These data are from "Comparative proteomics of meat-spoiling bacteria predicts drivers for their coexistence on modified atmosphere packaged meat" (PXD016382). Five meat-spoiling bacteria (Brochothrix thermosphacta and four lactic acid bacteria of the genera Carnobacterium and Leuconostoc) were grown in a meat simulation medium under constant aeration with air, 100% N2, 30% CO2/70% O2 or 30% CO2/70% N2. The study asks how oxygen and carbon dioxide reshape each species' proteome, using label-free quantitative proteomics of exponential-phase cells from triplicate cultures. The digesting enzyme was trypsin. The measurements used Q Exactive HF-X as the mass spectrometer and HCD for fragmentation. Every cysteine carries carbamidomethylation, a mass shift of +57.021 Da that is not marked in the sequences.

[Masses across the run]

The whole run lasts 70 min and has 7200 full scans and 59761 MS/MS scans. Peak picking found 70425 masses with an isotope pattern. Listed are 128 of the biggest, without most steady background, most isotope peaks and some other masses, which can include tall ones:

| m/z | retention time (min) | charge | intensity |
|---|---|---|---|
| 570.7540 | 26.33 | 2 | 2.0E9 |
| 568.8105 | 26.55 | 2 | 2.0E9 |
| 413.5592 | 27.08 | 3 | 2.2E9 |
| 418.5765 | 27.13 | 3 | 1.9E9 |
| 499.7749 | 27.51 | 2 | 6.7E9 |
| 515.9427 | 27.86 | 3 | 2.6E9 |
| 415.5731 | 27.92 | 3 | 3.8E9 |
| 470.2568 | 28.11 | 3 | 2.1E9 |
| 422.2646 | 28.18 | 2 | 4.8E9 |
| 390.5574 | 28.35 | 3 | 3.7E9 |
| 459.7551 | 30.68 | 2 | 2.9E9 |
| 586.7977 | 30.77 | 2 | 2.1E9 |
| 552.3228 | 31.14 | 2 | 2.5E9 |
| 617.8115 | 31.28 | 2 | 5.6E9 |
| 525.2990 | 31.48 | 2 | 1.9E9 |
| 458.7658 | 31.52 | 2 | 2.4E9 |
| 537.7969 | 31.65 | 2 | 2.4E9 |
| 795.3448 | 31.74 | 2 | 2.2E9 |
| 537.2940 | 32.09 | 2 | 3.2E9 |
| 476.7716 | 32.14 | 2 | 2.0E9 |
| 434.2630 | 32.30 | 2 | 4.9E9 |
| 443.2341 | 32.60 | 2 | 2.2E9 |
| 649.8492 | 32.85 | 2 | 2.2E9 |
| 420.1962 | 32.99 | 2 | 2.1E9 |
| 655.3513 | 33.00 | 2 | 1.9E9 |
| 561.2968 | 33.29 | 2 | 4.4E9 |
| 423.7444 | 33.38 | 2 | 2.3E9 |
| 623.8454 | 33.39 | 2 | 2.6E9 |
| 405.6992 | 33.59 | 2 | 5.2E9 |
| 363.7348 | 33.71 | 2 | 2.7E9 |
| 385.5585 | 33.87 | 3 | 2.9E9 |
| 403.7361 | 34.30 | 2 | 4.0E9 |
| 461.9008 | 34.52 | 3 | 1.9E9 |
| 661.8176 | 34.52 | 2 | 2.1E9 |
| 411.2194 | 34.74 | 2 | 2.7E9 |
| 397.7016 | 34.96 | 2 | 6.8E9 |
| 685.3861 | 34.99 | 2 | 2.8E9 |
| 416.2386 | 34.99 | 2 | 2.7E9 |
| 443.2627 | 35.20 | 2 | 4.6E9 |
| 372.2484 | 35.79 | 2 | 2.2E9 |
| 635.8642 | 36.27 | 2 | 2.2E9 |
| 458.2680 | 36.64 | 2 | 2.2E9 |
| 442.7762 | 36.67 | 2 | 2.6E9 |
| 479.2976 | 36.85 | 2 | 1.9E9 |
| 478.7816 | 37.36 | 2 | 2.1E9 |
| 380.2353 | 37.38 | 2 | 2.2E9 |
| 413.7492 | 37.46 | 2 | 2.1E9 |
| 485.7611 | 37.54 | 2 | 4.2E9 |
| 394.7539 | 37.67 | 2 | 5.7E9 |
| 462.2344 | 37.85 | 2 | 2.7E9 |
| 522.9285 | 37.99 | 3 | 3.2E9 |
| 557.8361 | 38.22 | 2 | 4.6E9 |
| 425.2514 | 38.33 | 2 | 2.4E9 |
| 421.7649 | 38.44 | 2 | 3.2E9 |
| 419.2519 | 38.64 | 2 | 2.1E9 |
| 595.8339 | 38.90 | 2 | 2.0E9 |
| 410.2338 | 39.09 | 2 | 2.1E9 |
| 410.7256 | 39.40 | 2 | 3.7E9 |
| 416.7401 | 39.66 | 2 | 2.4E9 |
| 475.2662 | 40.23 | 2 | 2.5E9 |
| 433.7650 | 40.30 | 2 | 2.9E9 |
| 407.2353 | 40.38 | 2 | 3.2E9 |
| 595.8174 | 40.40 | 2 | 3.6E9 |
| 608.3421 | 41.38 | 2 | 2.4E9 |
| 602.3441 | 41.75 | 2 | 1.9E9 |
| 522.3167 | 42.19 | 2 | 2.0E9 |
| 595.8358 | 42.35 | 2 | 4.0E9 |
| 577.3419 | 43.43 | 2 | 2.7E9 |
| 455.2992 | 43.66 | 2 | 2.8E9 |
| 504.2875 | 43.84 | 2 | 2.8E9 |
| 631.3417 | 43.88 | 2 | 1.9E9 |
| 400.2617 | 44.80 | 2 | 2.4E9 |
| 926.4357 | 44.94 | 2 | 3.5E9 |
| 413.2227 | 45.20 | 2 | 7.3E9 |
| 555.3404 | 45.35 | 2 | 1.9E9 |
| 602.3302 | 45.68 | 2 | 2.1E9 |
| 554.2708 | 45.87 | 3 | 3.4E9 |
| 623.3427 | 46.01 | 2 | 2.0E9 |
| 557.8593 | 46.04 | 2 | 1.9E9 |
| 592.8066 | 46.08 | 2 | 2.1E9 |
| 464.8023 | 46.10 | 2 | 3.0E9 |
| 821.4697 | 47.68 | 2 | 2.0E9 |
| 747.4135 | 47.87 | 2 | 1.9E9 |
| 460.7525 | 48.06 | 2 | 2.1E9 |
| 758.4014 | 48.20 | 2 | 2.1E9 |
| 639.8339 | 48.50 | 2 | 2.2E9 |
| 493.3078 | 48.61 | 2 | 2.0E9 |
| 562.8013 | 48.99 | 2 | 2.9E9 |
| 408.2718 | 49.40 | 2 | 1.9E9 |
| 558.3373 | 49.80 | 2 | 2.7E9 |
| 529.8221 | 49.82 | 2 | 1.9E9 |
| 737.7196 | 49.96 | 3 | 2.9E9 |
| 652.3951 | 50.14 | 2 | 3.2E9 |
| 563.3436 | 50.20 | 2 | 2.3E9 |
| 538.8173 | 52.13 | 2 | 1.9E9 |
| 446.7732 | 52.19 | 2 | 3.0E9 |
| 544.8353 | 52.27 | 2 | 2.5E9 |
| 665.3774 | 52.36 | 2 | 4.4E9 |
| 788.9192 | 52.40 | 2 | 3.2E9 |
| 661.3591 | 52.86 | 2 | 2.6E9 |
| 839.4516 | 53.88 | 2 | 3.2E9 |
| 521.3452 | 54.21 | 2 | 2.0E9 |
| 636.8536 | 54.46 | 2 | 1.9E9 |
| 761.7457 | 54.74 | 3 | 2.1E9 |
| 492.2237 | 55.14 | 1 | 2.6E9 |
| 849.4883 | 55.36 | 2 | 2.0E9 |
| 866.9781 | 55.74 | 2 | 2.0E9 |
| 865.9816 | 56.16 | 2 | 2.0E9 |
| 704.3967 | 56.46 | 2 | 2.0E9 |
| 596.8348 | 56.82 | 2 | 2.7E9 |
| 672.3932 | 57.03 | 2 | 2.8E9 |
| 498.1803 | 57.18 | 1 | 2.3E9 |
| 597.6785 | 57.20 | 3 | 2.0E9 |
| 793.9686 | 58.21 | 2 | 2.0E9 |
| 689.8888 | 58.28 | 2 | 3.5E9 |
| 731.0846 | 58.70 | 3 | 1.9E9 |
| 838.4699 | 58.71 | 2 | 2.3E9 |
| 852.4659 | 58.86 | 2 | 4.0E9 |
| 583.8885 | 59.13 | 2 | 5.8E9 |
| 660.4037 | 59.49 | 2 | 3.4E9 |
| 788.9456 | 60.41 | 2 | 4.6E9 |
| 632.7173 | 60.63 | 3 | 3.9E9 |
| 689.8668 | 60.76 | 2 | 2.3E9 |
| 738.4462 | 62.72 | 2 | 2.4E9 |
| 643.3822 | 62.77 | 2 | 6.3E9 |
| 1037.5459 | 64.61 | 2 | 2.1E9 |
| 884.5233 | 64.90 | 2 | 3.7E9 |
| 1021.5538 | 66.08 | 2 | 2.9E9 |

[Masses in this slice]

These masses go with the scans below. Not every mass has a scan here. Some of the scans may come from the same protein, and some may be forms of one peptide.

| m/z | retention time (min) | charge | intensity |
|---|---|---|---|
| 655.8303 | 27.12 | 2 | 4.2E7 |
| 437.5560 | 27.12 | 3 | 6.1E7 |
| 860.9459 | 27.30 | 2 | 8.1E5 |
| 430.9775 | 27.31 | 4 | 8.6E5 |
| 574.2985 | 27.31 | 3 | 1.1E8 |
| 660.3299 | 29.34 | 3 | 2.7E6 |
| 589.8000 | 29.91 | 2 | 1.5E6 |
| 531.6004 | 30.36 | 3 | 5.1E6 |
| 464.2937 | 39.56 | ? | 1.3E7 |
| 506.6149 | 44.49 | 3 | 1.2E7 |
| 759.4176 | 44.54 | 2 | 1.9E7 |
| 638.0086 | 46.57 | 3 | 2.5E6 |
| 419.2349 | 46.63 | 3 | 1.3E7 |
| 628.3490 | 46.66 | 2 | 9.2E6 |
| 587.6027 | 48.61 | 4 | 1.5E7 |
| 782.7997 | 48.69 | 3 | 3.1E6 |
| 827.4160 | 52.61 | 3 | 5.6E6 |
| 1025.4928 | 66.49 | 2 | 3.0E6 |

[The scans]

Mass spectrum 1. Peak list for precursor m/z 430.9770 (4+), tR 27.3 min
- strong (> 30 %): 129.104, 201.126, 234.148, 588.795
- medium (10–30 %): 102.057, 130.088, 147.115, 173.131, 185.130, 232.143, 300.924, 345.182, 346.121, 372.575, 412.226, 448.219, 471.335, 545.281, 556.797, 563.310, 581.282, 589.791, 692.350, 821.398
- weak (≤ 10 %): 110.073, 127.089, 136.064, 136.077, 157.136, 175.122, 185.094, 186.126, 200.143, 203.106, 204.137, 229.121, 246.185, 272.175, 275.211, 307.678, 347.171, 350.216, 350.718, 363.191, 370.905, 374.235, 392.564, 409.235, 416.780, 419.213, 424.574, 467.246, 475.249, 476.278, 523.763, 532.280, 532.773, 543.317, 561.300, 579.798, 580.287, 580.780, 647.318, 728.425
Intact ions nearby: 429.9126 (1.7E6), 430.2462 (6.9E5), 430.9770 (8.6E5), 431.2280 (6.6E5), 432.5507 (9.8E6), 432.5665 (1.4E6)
Annotation:
- imm E, 102.057
- y1-H2O, 129.104
- y1-NH3, 130.088
- y1, 147.115
- b2, 200.143
- y2, 234.148
- y3-H2O, 345.182
- y3, 363.191
- b4-H2O, 412.226
- y8 2+, 475.249
- y4, 476.278
- y9-NH3 2+, 523.763
- y9 2+, 532.280
- b5, 543.317
- y5, 563.310
- b10 2+, 579.798
- y10-H2O 2+, 580.780
- y10-NH3 2+, 581.282
- y10 2+, 589.791
- y6, 692.350
- y7, 821.398
Best hit: KAETLDNKEESLESK, probability 0.99
Source protein: Ribonuclease Y (rny, A0A1D2LR56)

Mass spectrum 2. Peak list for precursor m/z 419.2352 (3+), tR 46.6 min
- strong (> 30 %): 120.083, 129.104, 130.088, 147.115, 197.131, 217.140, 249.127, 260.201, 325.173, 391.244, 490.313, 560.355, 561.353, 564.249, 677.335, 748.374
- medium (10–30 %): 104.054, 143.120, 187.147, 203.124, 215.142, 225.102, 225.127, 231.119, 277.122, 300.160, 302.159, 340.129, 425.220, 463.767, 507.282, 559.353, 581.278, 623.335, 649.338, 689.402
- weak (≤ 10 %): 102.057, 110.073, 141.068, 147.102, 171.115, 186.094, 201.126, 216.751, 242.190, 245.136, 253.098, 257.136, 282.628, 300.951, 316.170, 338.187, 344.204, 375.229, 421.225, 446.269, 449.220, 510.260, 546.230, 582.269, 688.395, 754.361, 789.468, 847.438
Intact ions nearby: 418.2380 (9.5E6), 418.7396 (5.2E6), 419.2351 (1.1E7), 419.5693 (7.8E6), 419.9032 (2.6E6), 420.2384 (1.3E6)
Annotation:
- a1, 102.057
- imm M, 104.054
- imm H, 110.073
- y1-H2O, 129.104
- y1-NH3, 130.088
- int. AV-CO, 143.120
- y1, 147.115
- int. AV, 171.115
- int. LS, 201.126
- int. VM-CO, 203.124
- a2, 215.142
- int. MI-CO, 217.140
- int. SH, 225.102
- b2-H2O, 225.127
- int. VM, 231.119
- y2-H2O, 242.190
- int. MI, 245.136
- int. HD, 253.098
- y2, 260.201
- b5-H2O 2+, 282.628
- int. DIA, 300.160
- int. AVM, 302.159
- int. LSH, 338.187
- int. SHD, 340.129
- int. VMI, 344.204
- y3, 391.244
- b4-H2O, 449.220
- y8 2+, 463.767
- y4, 490.313
- y9 2+, 507.282
- y5, 561.353
- b5-H2O, 564.249
- b6-H2O, 677.335
- b7-H2O, 748.374
- y7, 789.468
- b8-H2O, 847.438
Best hit: ELSHDIAVMIK, probability 0.99
Source protein: Ribonuclease Y (rny, A0A1D2LR56)
Another precursor seems to contribute: FELADIK, 2+, precursor 418.24. Ions: b2 277.122, y3 375.229, y4 446.269, y5 559.353, y6 688.395

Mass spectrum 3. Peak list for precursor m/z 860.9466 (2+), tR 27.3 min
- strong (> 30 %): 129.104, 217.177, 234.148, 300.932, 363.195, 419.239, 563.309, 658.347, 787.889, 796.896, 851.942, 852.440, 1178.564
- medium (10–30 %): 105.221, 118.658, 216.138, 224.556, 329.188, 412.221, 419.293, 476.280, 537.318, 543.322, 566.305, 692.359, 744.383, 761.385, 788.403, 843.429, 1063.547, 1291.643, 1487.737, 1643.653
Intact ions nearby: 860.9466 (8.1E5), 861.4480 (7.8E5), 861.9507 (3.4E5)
The same neutral mass as scan 1, in a different charge state and at about the same time. The peaks in common include that scan's b5, y2, y3, y4, y5 and y6.
Annotation:
- y1-H2O, 129.104
- y2-H2O, 216.138
- y2, 234.148
- b3, 329.188
- y3, 363.195
- b4-H2O, 412.221
- y4, 476.280
- b5, 543.322
- y5, 563.309
- b6, 658.347
- y6, 692.359
- b13 2+, 744.383
- y13 2+, 761.385
- b14 2+, 787.889
- y14 2+, 796.896
- precursor-H2O 2+, 851.942
- precursor-NH3 2+, 852.440
- y9, 1063.547
- y10, 1178.564
- y11, 1291.643
- b13, 1487.737
Best hit: KAETLDNKEESLESK, probability 0.99
Source protein: Ribonuclease Y (rny, A0A1D2LR56)

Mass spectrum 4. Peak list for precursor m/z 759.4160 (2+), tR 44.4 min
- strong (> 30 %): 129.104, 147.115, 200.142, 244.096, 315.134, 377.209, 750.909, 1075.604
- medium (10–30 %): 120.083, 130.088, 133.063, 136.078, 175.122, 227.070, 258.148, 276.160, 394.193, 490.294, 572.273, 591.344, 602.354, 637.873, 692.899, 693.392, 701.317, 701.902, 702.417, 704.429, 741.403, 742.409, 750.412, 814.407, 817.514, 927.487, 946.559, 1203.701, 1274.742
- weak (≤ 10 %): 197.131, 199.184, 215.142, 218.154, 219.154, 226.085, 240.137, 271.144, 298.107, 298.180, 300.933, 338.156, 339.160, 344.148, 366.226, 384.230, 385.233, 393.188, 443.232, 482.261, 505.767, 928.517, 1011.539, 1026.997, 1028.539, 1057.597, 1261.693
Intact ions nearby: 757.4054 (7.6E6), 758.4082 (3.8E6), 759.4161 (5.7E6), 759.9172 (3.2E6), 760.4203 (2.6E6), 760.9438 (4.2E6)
Annotation:
- y1-H2O, 129.104
- y1-NH3, 130.088
- y1, 147.115
- int. LT-H2O, 197.131
- int. AK, 200.142
- int. LT, 215.142
- b2-H2O, 226.085
- b2-NH3, 227.070
- b2, 244.096
- y2-H2O, 258.148
- y2, 276.160
- b3-NH3, 298.107
- b3, 315.134
- y3, 377.209
- b4, 443.232
- y4, 490.294
- b9-H2O 2+, 505.767
- b5, 572.273
- y5, 591.344
- y10 2+, 602.354
- y11 2+, 637.873
- y12-H2O 2+, 692.899
- y12-NH3 2+, 693.392
- b6, 701.317
- y12 2+, 701.902
- y6, 704.429
- precursor-H2O 2+, 750.412
- precursor-NH3 2+, 750.909
- b7, 814.407
- y7, 817.514
- b8, 927.487
- y8, 946.559
- b9, 1028.539
- y9-H2O, 1057.597
- y9, 1075.604
- y10, 1203.701
- y11, 1274.742
Best hit: DQAKEEILTLTEK, probability 0.99
Source protein: Ribonuclease Y (rny, A0A1D2LR56)

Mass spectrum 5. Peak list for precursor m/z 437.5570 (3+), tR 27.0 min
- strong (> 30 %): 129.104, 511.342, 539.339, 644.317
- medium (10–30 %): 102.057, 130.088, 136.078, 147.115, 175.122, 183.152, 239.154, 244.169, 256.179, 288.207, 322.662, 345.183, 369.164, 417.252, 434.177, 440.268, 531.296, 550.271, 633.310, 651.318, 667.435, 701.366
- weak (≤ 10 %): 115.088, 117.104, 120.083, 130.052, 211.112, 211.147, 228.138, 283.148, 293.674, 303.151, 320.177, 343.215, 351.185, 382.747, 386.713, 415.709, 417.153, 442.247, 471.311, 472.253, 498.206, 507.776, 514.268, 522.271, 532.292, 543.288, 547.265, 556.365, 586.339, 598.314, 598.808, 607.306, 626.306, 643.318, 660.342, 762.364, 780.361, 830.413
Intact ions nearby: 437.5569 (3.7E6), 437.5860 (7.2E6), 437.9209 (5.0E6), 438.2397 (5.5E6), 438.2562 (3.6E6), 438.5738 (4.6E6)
Annotation:
- imm E, 102.057
- imm Y, 136.078
- y1, 175.122
- y2, 288.207
- b2-NH3, 303.151
- b2, 320.177
- y3, 417.252
- y4-NH3, 514.268
- a4, 522.271
- y4, 531.296
- b4, 550.271
- b5-H2O, 633.310
- y5-NH3, 643.318
- b5, 651.318
- y5, 660.342
- b6, 780.361
Best hit: YRTETENELR, probability 0.99
Source protein: Ribonuclease Y (rny, A0A1D2LR56)

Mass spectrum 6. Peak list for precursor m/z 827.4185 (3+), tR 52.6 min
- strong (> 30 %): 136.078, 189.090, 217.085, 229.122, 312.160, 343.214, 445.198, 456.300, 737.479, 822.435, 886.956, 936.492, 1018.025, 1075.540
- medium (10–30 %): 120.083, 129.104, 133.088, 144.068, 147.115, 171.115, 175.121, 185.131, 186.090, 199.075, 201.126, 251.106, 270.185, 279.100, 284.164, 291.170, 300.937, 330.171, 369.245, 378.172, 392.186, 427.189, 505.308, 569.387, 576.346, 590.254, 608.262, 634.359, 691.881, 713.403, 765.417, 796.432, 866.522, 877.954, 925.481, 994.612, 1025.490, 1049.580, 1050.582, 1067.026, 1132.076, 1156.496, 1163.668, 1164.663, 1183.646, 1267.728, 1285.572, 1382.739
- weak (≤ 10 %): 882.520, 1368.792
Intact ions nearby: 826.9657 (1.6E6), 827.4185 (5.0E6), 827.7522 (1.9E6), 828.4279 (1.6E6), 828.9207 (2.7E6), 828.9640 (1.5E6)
Annotation: no ion series assigned
Best hit: unidentified

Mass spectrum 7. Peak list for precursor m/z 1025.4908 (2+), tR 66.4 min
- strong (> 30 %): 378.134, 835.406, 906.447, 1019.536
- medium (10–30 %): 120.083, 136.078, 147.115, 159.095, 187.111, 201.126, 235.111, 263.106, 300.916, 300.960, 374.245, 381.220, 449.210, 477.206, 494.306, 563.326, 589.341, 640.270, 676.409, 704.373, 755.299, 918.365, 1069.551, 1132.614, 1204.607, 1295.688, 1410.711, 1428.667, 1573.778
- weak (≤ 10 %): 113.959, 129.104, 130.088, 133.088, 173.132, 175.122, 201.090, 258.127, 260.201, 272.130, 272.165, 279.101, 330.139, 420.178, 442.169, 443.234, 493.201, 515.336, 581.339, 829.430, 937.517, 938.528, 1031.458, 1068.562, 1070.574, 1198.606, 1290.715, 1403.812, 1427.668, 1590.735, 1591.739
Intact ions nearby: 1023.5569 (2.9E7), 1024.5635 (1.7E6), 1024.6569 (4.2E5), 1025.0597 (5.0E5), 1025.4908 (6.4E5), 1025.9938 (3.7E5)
Annotation:
- imm F, 120.083
- y1-H2O, 129.104
- y1-NH3, 130.088
- imm Y, 136.078
- y1, 147.115
- a2, 235.111
- y2, 260.201
- b2, 263.106
- int. YD, 279.101
- y3, 374.245
- b3, 378.134
- int. YDY, 442.169
- int. SQNL, 443.234
- a4, 449.210
- b4, 477.206
- int. DVYD, 493.201
- y5, 589.341
- b5, 640.270
- y6, 704.373
- b6, 755.299
- y7, 835.406
- y8, 906.447
- b7, 918.365
- y9, 1019.536
- b8, 1031.458
- y10, 1132.614
- y11, 1295.688
- y12, 1410.711
- y13, 1573.778
Best hit: DFDVYDYIIAMDSQNLK, probability 0.99
Source protein: protein-tyrosine-phosphatase (CNY62_08560, A0A291BZ00)
Another precursor seems to contribute: TVAWYDNEMSYTAQLVR, 2+, precursor 1023.99. Ions: y1 175.122, b2 201.126, b3 272.165, y4 515.336, y8 937.517, y9 1068.562

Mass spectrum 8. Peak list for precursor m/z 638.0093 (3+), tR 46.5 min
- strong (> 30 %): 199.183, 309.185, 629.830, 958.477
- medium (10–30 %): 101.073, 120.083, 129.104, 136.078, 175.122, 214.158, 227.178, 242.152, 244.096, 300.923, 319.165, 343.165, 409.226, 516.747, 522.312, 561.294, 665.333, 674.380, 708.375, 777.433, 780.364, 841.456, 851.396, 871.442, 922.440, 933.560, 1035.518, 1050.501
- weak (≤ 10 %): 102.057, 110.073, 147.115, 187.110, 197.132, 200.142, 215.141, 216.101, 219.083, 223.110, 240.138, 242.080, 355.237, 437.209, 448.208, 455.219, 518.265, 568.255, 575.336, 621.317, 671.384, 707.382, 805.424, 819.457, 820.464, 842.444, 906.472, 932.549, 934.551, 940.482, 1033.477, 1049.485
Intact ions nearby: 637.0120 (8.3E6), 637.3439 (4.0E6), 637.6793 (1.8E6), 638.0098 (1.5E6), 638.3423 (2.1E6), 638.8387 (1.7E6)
Annotation:
- a1, 102.057
- imm Y, 136.078
- y1, 175.122
- b2-H2O, 240.138
- y3, 409.226
- y4, 522.312
- b11-NH3 2+, 629.830
- y6, 708.375
- b7, 841.456
- y7, 871.442
- y8, 958.477
Best hit: EKLIENNISYADIYAR, probability 0.99
Source protein: protein-tyrosine-phosphatase (CNY62_08560, A0A291BZ00)
Another precursor seems to contribute: LIQAADFDVER, 2+, precursor 638.84. Ions: b2 227.178, b3 355.237, y4 518.265, y5 665.333, y6 780.364, y8 922.440, y9 1050.501

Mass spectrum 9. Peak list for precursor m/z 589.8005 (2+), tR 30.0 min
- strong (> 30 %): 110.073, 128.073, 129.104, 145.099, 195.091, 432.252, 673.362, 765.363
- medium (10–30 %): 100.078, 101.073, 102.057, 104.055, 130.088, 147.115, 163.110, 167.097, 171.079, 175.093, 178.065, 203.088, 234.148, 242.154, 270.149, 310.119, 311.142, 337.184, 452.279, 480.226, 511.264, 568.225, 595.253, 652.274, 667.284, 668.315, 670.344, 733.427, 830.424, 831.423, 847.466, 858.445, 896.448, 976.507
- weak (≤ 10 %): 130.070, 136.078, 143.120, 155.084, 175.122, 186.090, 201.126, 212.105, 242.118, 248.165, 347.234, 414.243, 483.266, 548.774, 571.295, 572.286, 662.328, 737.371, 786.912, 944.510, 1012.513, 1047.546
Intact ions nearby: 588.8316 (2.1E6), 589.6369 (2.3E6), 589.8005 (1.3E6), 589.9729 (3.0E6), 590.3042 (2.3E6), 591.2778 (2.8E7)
Annotation:
- imm E, 102.057
- imm M, 104.055
- y1-H2O, 129.104
- y1-NH3, 130.088
- y1, 147.115
- a2, 175.093
- b2, 203.088
- y2, 248.165
- y3, 347.234
- y7, 733.427
- y8, 847.466
- y9, 976.507
- y10, 1047.546
Best hit: MAENGTVEVTK, probability 0.99
Source protein: Anthranilate synthase component 1 (trpE, A0A1D2L6I9)

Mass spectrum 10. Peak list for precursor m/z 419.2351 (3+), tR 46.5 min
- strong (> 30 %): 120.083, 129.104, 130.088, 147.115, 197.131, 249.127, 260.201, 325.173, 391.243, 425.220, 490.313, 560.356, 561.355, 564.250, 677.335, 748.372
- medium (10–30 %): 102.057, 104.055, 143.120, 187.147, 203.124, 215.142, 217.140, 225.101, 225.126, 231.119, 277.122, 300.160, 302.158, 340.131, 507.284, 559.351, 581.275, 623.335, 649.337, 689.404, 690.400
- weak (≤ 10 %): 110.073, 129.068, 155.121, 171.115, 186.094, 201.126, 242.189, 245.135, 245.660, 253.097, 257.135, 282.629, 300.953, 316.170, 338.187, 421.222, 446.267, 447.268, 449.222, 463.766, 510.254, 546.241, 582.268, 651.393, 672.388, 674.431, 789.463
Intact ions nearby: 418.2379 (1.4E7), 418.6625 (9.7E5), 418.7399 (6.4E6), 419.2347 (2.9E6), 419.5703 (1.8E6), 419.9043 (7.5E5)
Same precursor as scan 2 and at about the same time. The peaks in common include scan 2's y1, y2, y3, y4, y5, y7, y8 2+ and y9 2+.
Annotation:
- a1, 102.057
- imm M, 104.055
- imm H, 110.073
- y1-H2O, 129.104
- y1-NH3, 130.088
- int. AV-CO, 143.120
- y1, 147.115
- int. AV, 171.115
- int. LS, 201.126
- int. VM-CO, 203.124
- a2, 215.142
- int. MI-CO, 217.140
- int. SH, 225.101
- b2-H2O, 225.126
- int. VM, 231.119
- y2-H2O, 242.189
- int. MI, 245.135
- y4 2+, 245.660
- int. HD, 253.097
- y2, 260.201
- b5-H2O 2+, 282.629
- int. DIA, 300.160
- int. AVM, 302.158
- int. LSH, 338.187
- int. SHD, 340.131
- y3, 391.243
- b4-H2O, 449.222
- y8 2+, 463.766
- y4, 490.313
- y9 2+, 507.284
- y5, 561.355
- b5-H2O, 564.250
- y6, 674.431
- b6-H2O, 677.335
- b7-H2O, 748.372
- y7, 789.463
Best hit: ELSHDIAVMIK, probability 0.99
Source protein: Ribonuclease Y (rny, A0A1D2LR56)

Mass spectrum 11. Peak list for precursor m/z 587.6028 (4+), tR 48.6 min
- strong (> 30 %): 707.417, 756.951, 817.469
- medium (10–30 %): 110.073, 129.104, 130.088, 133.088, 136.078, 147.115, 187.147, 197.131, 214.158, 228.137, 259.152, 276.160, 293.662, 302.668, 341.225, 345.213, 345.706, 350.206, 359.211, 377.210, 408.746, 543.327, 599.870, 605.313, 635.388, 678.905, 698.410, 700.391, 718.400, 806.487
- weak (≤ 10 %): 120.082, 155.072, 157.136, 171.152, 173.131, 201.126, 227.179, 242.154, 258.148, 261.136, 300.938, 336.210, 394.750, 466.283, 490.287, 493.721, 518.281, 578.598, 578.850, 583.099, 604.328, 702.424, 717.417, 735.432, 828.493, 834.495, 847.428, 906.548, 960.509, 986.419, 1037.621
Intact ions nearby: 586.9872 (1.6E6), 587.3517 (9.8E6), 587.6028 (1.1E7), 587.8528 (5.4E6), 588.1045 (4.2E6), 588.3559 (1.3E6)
Annotation:
- imm H, 110.073
- y1-H2O, 129.104
- y1-NH3, 130.088
- y1, 147.115
- int. SI-CO, 173.131
- int. SI, 201.126
- a2, 214.158
- int. LI, 227.179
- b2, 242.154
- y2-H2O, 258.148
- b5-H2O 2+, 259.152
- y2, 276.160
- b6-H2O 2+, 302.668
- b7-H2O 2+, 359.211
- y3, 377.210
- b8-H2O 2+, 408.746
- b5-NH3, 518.281
- y9 2+, 543.327
- precursor-NH3 4+, 583.099
- y10 2+, 599.870
- b6-H2O, 604.328
- b6-NH3, 605.313
- y11 2+, 635.388
- y12 2+, 678.905
- y13-H2O 2+, 698.410
- y20 3+, 702.424
- y13 2+, 707.417
- b7-H2O, 717.417
- b7-NH3, 718.400
- b7, 735.432
- y14 2+, 756.951
- y15 2+, 806.487
- b8-NH3, 817.469
- y7, 828.493
- b8, 834.495
- y17 2+, 906.548
Best hit: QLGVHSIVVGSAITRPQLITEK as its M+1 isotope, probability 0.99
Source protein: Putative N-acetylmannosamine-6-phosphate 2-epimerase (nanE, A0A1D2KAI5)

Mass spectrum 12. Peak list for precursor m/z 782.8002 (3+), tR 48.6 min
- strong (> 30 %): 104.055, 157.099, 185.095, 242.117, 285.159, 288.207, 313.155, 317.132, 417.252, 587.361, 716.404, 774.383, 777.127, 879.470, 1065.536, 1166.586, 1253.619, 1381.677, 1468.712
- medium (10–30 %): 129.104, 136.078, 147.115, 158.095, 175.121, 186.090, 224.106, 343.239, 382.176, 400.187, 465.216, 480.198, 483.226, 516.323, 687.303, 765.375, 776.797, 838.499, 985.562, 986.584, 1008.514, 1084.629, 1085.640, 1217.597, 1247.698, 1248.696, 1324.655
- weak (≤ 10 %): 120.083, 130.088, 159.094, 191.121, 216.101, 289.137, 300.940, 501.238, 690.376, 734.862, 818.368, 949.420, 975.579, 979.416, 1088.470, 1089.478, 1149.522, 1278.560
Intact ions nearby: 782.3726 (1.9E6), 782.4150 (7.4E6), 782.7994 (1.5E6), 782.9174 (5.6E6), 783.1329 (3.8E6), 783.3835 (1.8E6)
Annotation:
- y1-NH3, 130.088
- y1, 147.115
- precursor-H2O 3+, 776.797
- precursor-NH3 3+, 777.127
- b19 2+, 985.562
- y9, 1085.640
Best hit: QLGVHSIVVGSAITRPQLITEK, probability 0.60; alternatively something else, probability 0.40
Source protein: Putative N-acetylmannosamine-6-phosphate 2-epimerase (nanE, A0A1D2KAI5), if the peptide is right

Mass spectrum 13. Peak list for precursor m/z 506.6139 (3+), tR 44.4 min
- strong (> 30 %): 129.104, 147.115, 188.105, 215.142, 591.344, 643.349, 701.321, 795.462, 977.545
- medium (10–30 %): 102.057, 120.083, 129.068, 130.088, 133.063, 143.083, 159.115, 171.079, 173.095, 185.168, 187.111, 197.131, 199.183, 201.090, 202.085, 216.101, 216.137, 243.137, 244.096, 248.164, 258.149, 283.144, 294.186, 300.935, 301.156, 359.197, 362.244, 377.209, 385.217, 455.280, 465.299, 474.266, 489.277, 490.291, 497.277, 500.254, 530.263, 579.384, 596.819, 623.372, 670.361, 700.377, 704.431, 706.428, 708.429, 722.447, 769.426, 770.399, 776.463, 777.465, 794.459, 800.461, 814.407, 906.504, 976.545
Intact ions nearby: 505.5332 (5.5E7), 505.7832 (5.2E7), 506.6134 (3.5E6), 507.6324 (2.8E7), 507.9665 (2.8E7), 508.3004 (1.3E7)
The same neutral mass as scan 4, in a different charge state and at about the same time. The peaks in common include scan 4's b2, b6, b7, y1, y3, y4, y5 and y6.
Annotation:
- imm E, 102.057
- y1-H2O, 129.104
- y1-NH3, 130.088
- y1, 147.115
- a2, 216.101
- b2, 244.096
- y2-H2O, 258.149
- y3-H2O, 359.197
- y3, 377.209
- y4, 490.291
- y5, 591.344
- b6, 701.321
- y6, 704.431
- b7, 814.407
Best hit: DQAKEEILTLTEK, probability 0.99
Source protein: Ribonuclease Y (rny, A0A1D2LR56)
Another precursor seems to contribute: ANKTDLVNSVAEATELSKK, 4+, precursor 505.28. Ions: y3 362.244, b5 530.263, b6 643.349, y7 776.463, y9 976.545

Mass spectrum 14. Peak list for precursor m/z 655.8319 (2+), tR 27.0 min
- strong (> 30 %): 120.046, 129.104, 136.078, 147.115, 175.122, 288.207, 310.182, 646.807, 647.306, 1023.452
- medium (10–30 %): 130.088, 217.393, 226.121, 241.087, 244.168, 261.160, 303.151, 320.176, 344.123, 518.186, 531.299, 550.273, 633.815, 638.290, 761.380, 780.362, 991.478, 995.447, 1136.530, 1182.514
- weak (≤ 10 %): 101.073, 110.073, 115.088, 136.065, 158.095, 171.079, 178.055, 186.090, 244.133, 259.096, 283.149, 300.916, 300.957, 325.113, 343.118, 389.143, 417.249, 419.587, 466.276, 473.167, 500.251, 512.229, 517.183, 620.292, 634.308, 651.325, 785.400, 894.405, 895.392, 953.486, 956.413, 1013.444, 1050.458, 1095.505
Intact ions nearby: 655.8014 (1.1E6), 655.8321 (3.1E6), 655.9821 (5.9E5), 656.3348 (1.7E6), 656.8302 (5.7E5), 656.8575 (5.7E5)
The same neutral mass as scan 5, in a different charge state and at about the same time. Shared peaks include scan 5's b2, b4, b5, b6, y1, y2, y3 and y4.
Annotation:
- imm Y, 136.078
- y1-NH3, 158.095
- y1, 175.122
- y2, 288.207
- b2-NH3, 303.151
- b2, 320.176
- y3, 417.249
- b8 2+, 512.229
- y4, 531.299
- b4, 550.273
- precursor-NH3 2+, 647.306
- b5, 651.325
- y6, 761.380
- b6, 780.362
- b7, 894.405
- y8, 991.478
- b8, 1023.452
- b9, 1136.530
Best hit: YRTETENELR, probability 0.99
Source protein: Ribonuclease Y (rny, A0A1D2LR56)

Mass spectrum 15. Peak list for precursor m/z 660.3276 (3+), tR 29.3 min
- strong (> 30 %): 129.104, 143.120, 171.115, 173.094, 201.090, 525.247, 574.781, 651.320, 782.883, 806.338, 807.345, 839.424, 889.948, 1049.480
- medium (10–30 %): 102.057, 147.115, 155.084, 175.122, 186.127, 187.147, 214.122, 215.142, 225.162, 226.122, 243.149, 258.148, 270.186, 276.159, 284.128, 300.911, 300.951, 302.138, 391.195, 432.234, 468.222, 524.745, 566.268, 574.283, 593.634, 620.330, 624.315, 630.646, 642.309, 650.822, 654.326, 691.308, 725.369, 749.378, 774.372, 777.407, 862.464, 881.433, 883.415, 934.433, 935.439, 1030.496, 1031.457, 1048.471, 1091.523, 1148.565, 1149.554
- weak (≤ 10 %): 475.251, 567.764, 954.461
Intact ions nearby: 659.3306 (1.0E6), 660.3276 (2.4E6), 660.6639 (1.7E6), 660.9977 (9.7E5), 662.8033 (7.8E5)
Annotation:
- imm E, 102.057
- y1-H2O, 129.104
- y1, 147.115
- a2, 173.094
- b2, 201.090
- y2-H2O, 258.148
- y2, 276.159
- b3-H2O, 284.128
- b3, 302.138
- y8 2+, 475.251
- y15 3+, 593.634
- y5, 620.330
- precursor-H2O 3+, 654.326
- y12 2+, 725.369
- y6, 749.378
- y13-NH3 2+, 774.372
- y13 2+, 782.883
- y14 2+, 839.424
- y7, 862.464
- y15-NH3 2+, 881.433
- y15 2+, 889.948
- y16 2+, 954.461
Best hit: AETLDNKEESLESKEEK, probability 0.99
Source protein: Ribonuclease Y (rny, A0A1D2LR56)

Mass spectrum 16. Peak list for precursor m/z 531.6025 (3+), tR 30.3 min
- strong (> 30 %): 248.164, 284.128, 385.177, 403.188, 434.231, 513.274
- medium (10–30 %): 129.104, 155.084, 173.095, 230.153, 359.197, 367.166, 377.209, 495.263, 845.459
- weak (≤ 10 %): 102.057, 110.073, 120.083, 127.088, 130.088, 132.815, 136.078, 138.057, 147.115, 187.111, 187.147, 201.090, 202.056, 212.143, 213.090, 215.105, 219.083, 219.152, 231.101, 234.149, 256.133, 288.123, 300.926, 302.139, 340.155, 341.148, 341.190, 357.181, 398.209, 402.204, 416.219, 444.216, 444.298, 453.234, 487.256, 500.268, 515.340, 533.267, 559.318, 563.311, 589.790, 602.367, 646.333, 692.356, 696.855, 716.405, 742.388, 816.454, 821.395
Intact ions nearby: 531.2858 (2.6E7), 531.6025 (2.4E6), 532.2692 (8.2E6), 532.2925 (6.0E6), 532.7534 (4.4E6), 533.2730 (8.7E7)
Against scan 3, the neutral mass is about 128.09 Da lighter. Shared peaks include that scan's y2, y5 and y6. Moved by the same mass: that scan's b3 to 201.090 (b2 here).
Annotation:
- imm E, 102.057
- y1-H2O, 129.104
- y1-NH3, 130.088
- y1, 147.115
- a2, 173.095
- b2, 201.090
- y2, 234.149
- b3-H2O, 284.128
- b3, 302.139
- y5, 563.311
- y10 2+, 589.790
- y11 2+, 646.333
- y6, 692.356
- y12 2+, 696.855
- y7, 821.395
Best hit: AETLDNKEESLESK, probability 0.99
Source protein: Ribonuclease Y (rny, A0A1D2LR56)
Another precursor seems to contribute: AM(+15.99)ENSAGVLR, 2+, precursor 532.27. Ions: b2 219.083, y4 444.298, y5 515.340, y6 602.367, y8 845.459

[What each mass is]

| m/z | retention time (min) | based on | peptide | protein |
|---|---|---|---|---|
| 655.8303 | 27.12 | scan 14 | YRTETENELR | rny |
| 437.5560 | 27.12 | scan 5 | YRTETENELR | rny |
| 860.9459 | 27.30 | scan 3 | KAETLDNKEESLESK | rny |
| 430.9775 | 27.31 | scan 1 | KAETLDNKEESLESK | rny |
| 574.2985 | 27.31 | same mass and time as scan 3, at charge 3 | KAETLDNKEESLESK | rny |
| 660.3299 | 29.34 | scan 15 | AETLDNKEESLESKEEK | rny |
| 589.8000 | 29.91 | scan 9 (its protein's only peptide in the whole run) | MAENGTVEVTK | trpE (rests on one peptide) |
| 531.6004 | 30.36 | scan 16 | AETLDNKEESLESK | rny |
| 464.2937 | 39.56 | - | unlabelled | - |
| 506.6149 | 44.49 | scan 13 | DQAKEEILTLTEK | rny |
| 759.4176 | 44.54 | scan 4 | DQAKEEILTLTEK | rny |
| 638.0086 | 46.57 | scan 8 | EKLIENNISYADIYAR | protein-tyrosine-phosphatase (A0A291BZ00) |
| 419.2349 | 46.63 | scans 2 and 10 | ELSHDIAVMIK | rny |
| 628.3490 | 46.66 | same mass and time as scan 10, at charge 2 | ELSHDIAVMIK | rny |
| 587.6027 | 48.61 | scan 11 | QLGVHSIVVGSAITRPQLITEK as its M+1 isotope | nanE |
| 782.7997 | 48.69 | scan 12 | QLGVHSIVVGSAITRPQLITEK (uncertain) | nanE, if the peptide is right |
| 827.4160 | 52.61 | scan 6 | unlabelled | - |
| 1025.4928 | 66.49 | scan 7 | DFDVYDYIIAMDSQNLK | protein-tyrosine-phosphatase (A0A291BZ00) |

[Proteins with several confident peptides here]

- Scans 1, 2, 3, 4, 5, 10, 13, 14, 15 and 16: 6 peptides of Ribonuclease Y (rny, A0A1D2LR56). These scans cover residues 69-78, 101-118 and 153-176 of its 520 residues.
- Scans 7 and 8: 2 peptides of protein-tyrosine-phosphatase (CNY62_08560, A0A291BZ00). These scans cover residues 63-78 and 84-100 of its 161 residues.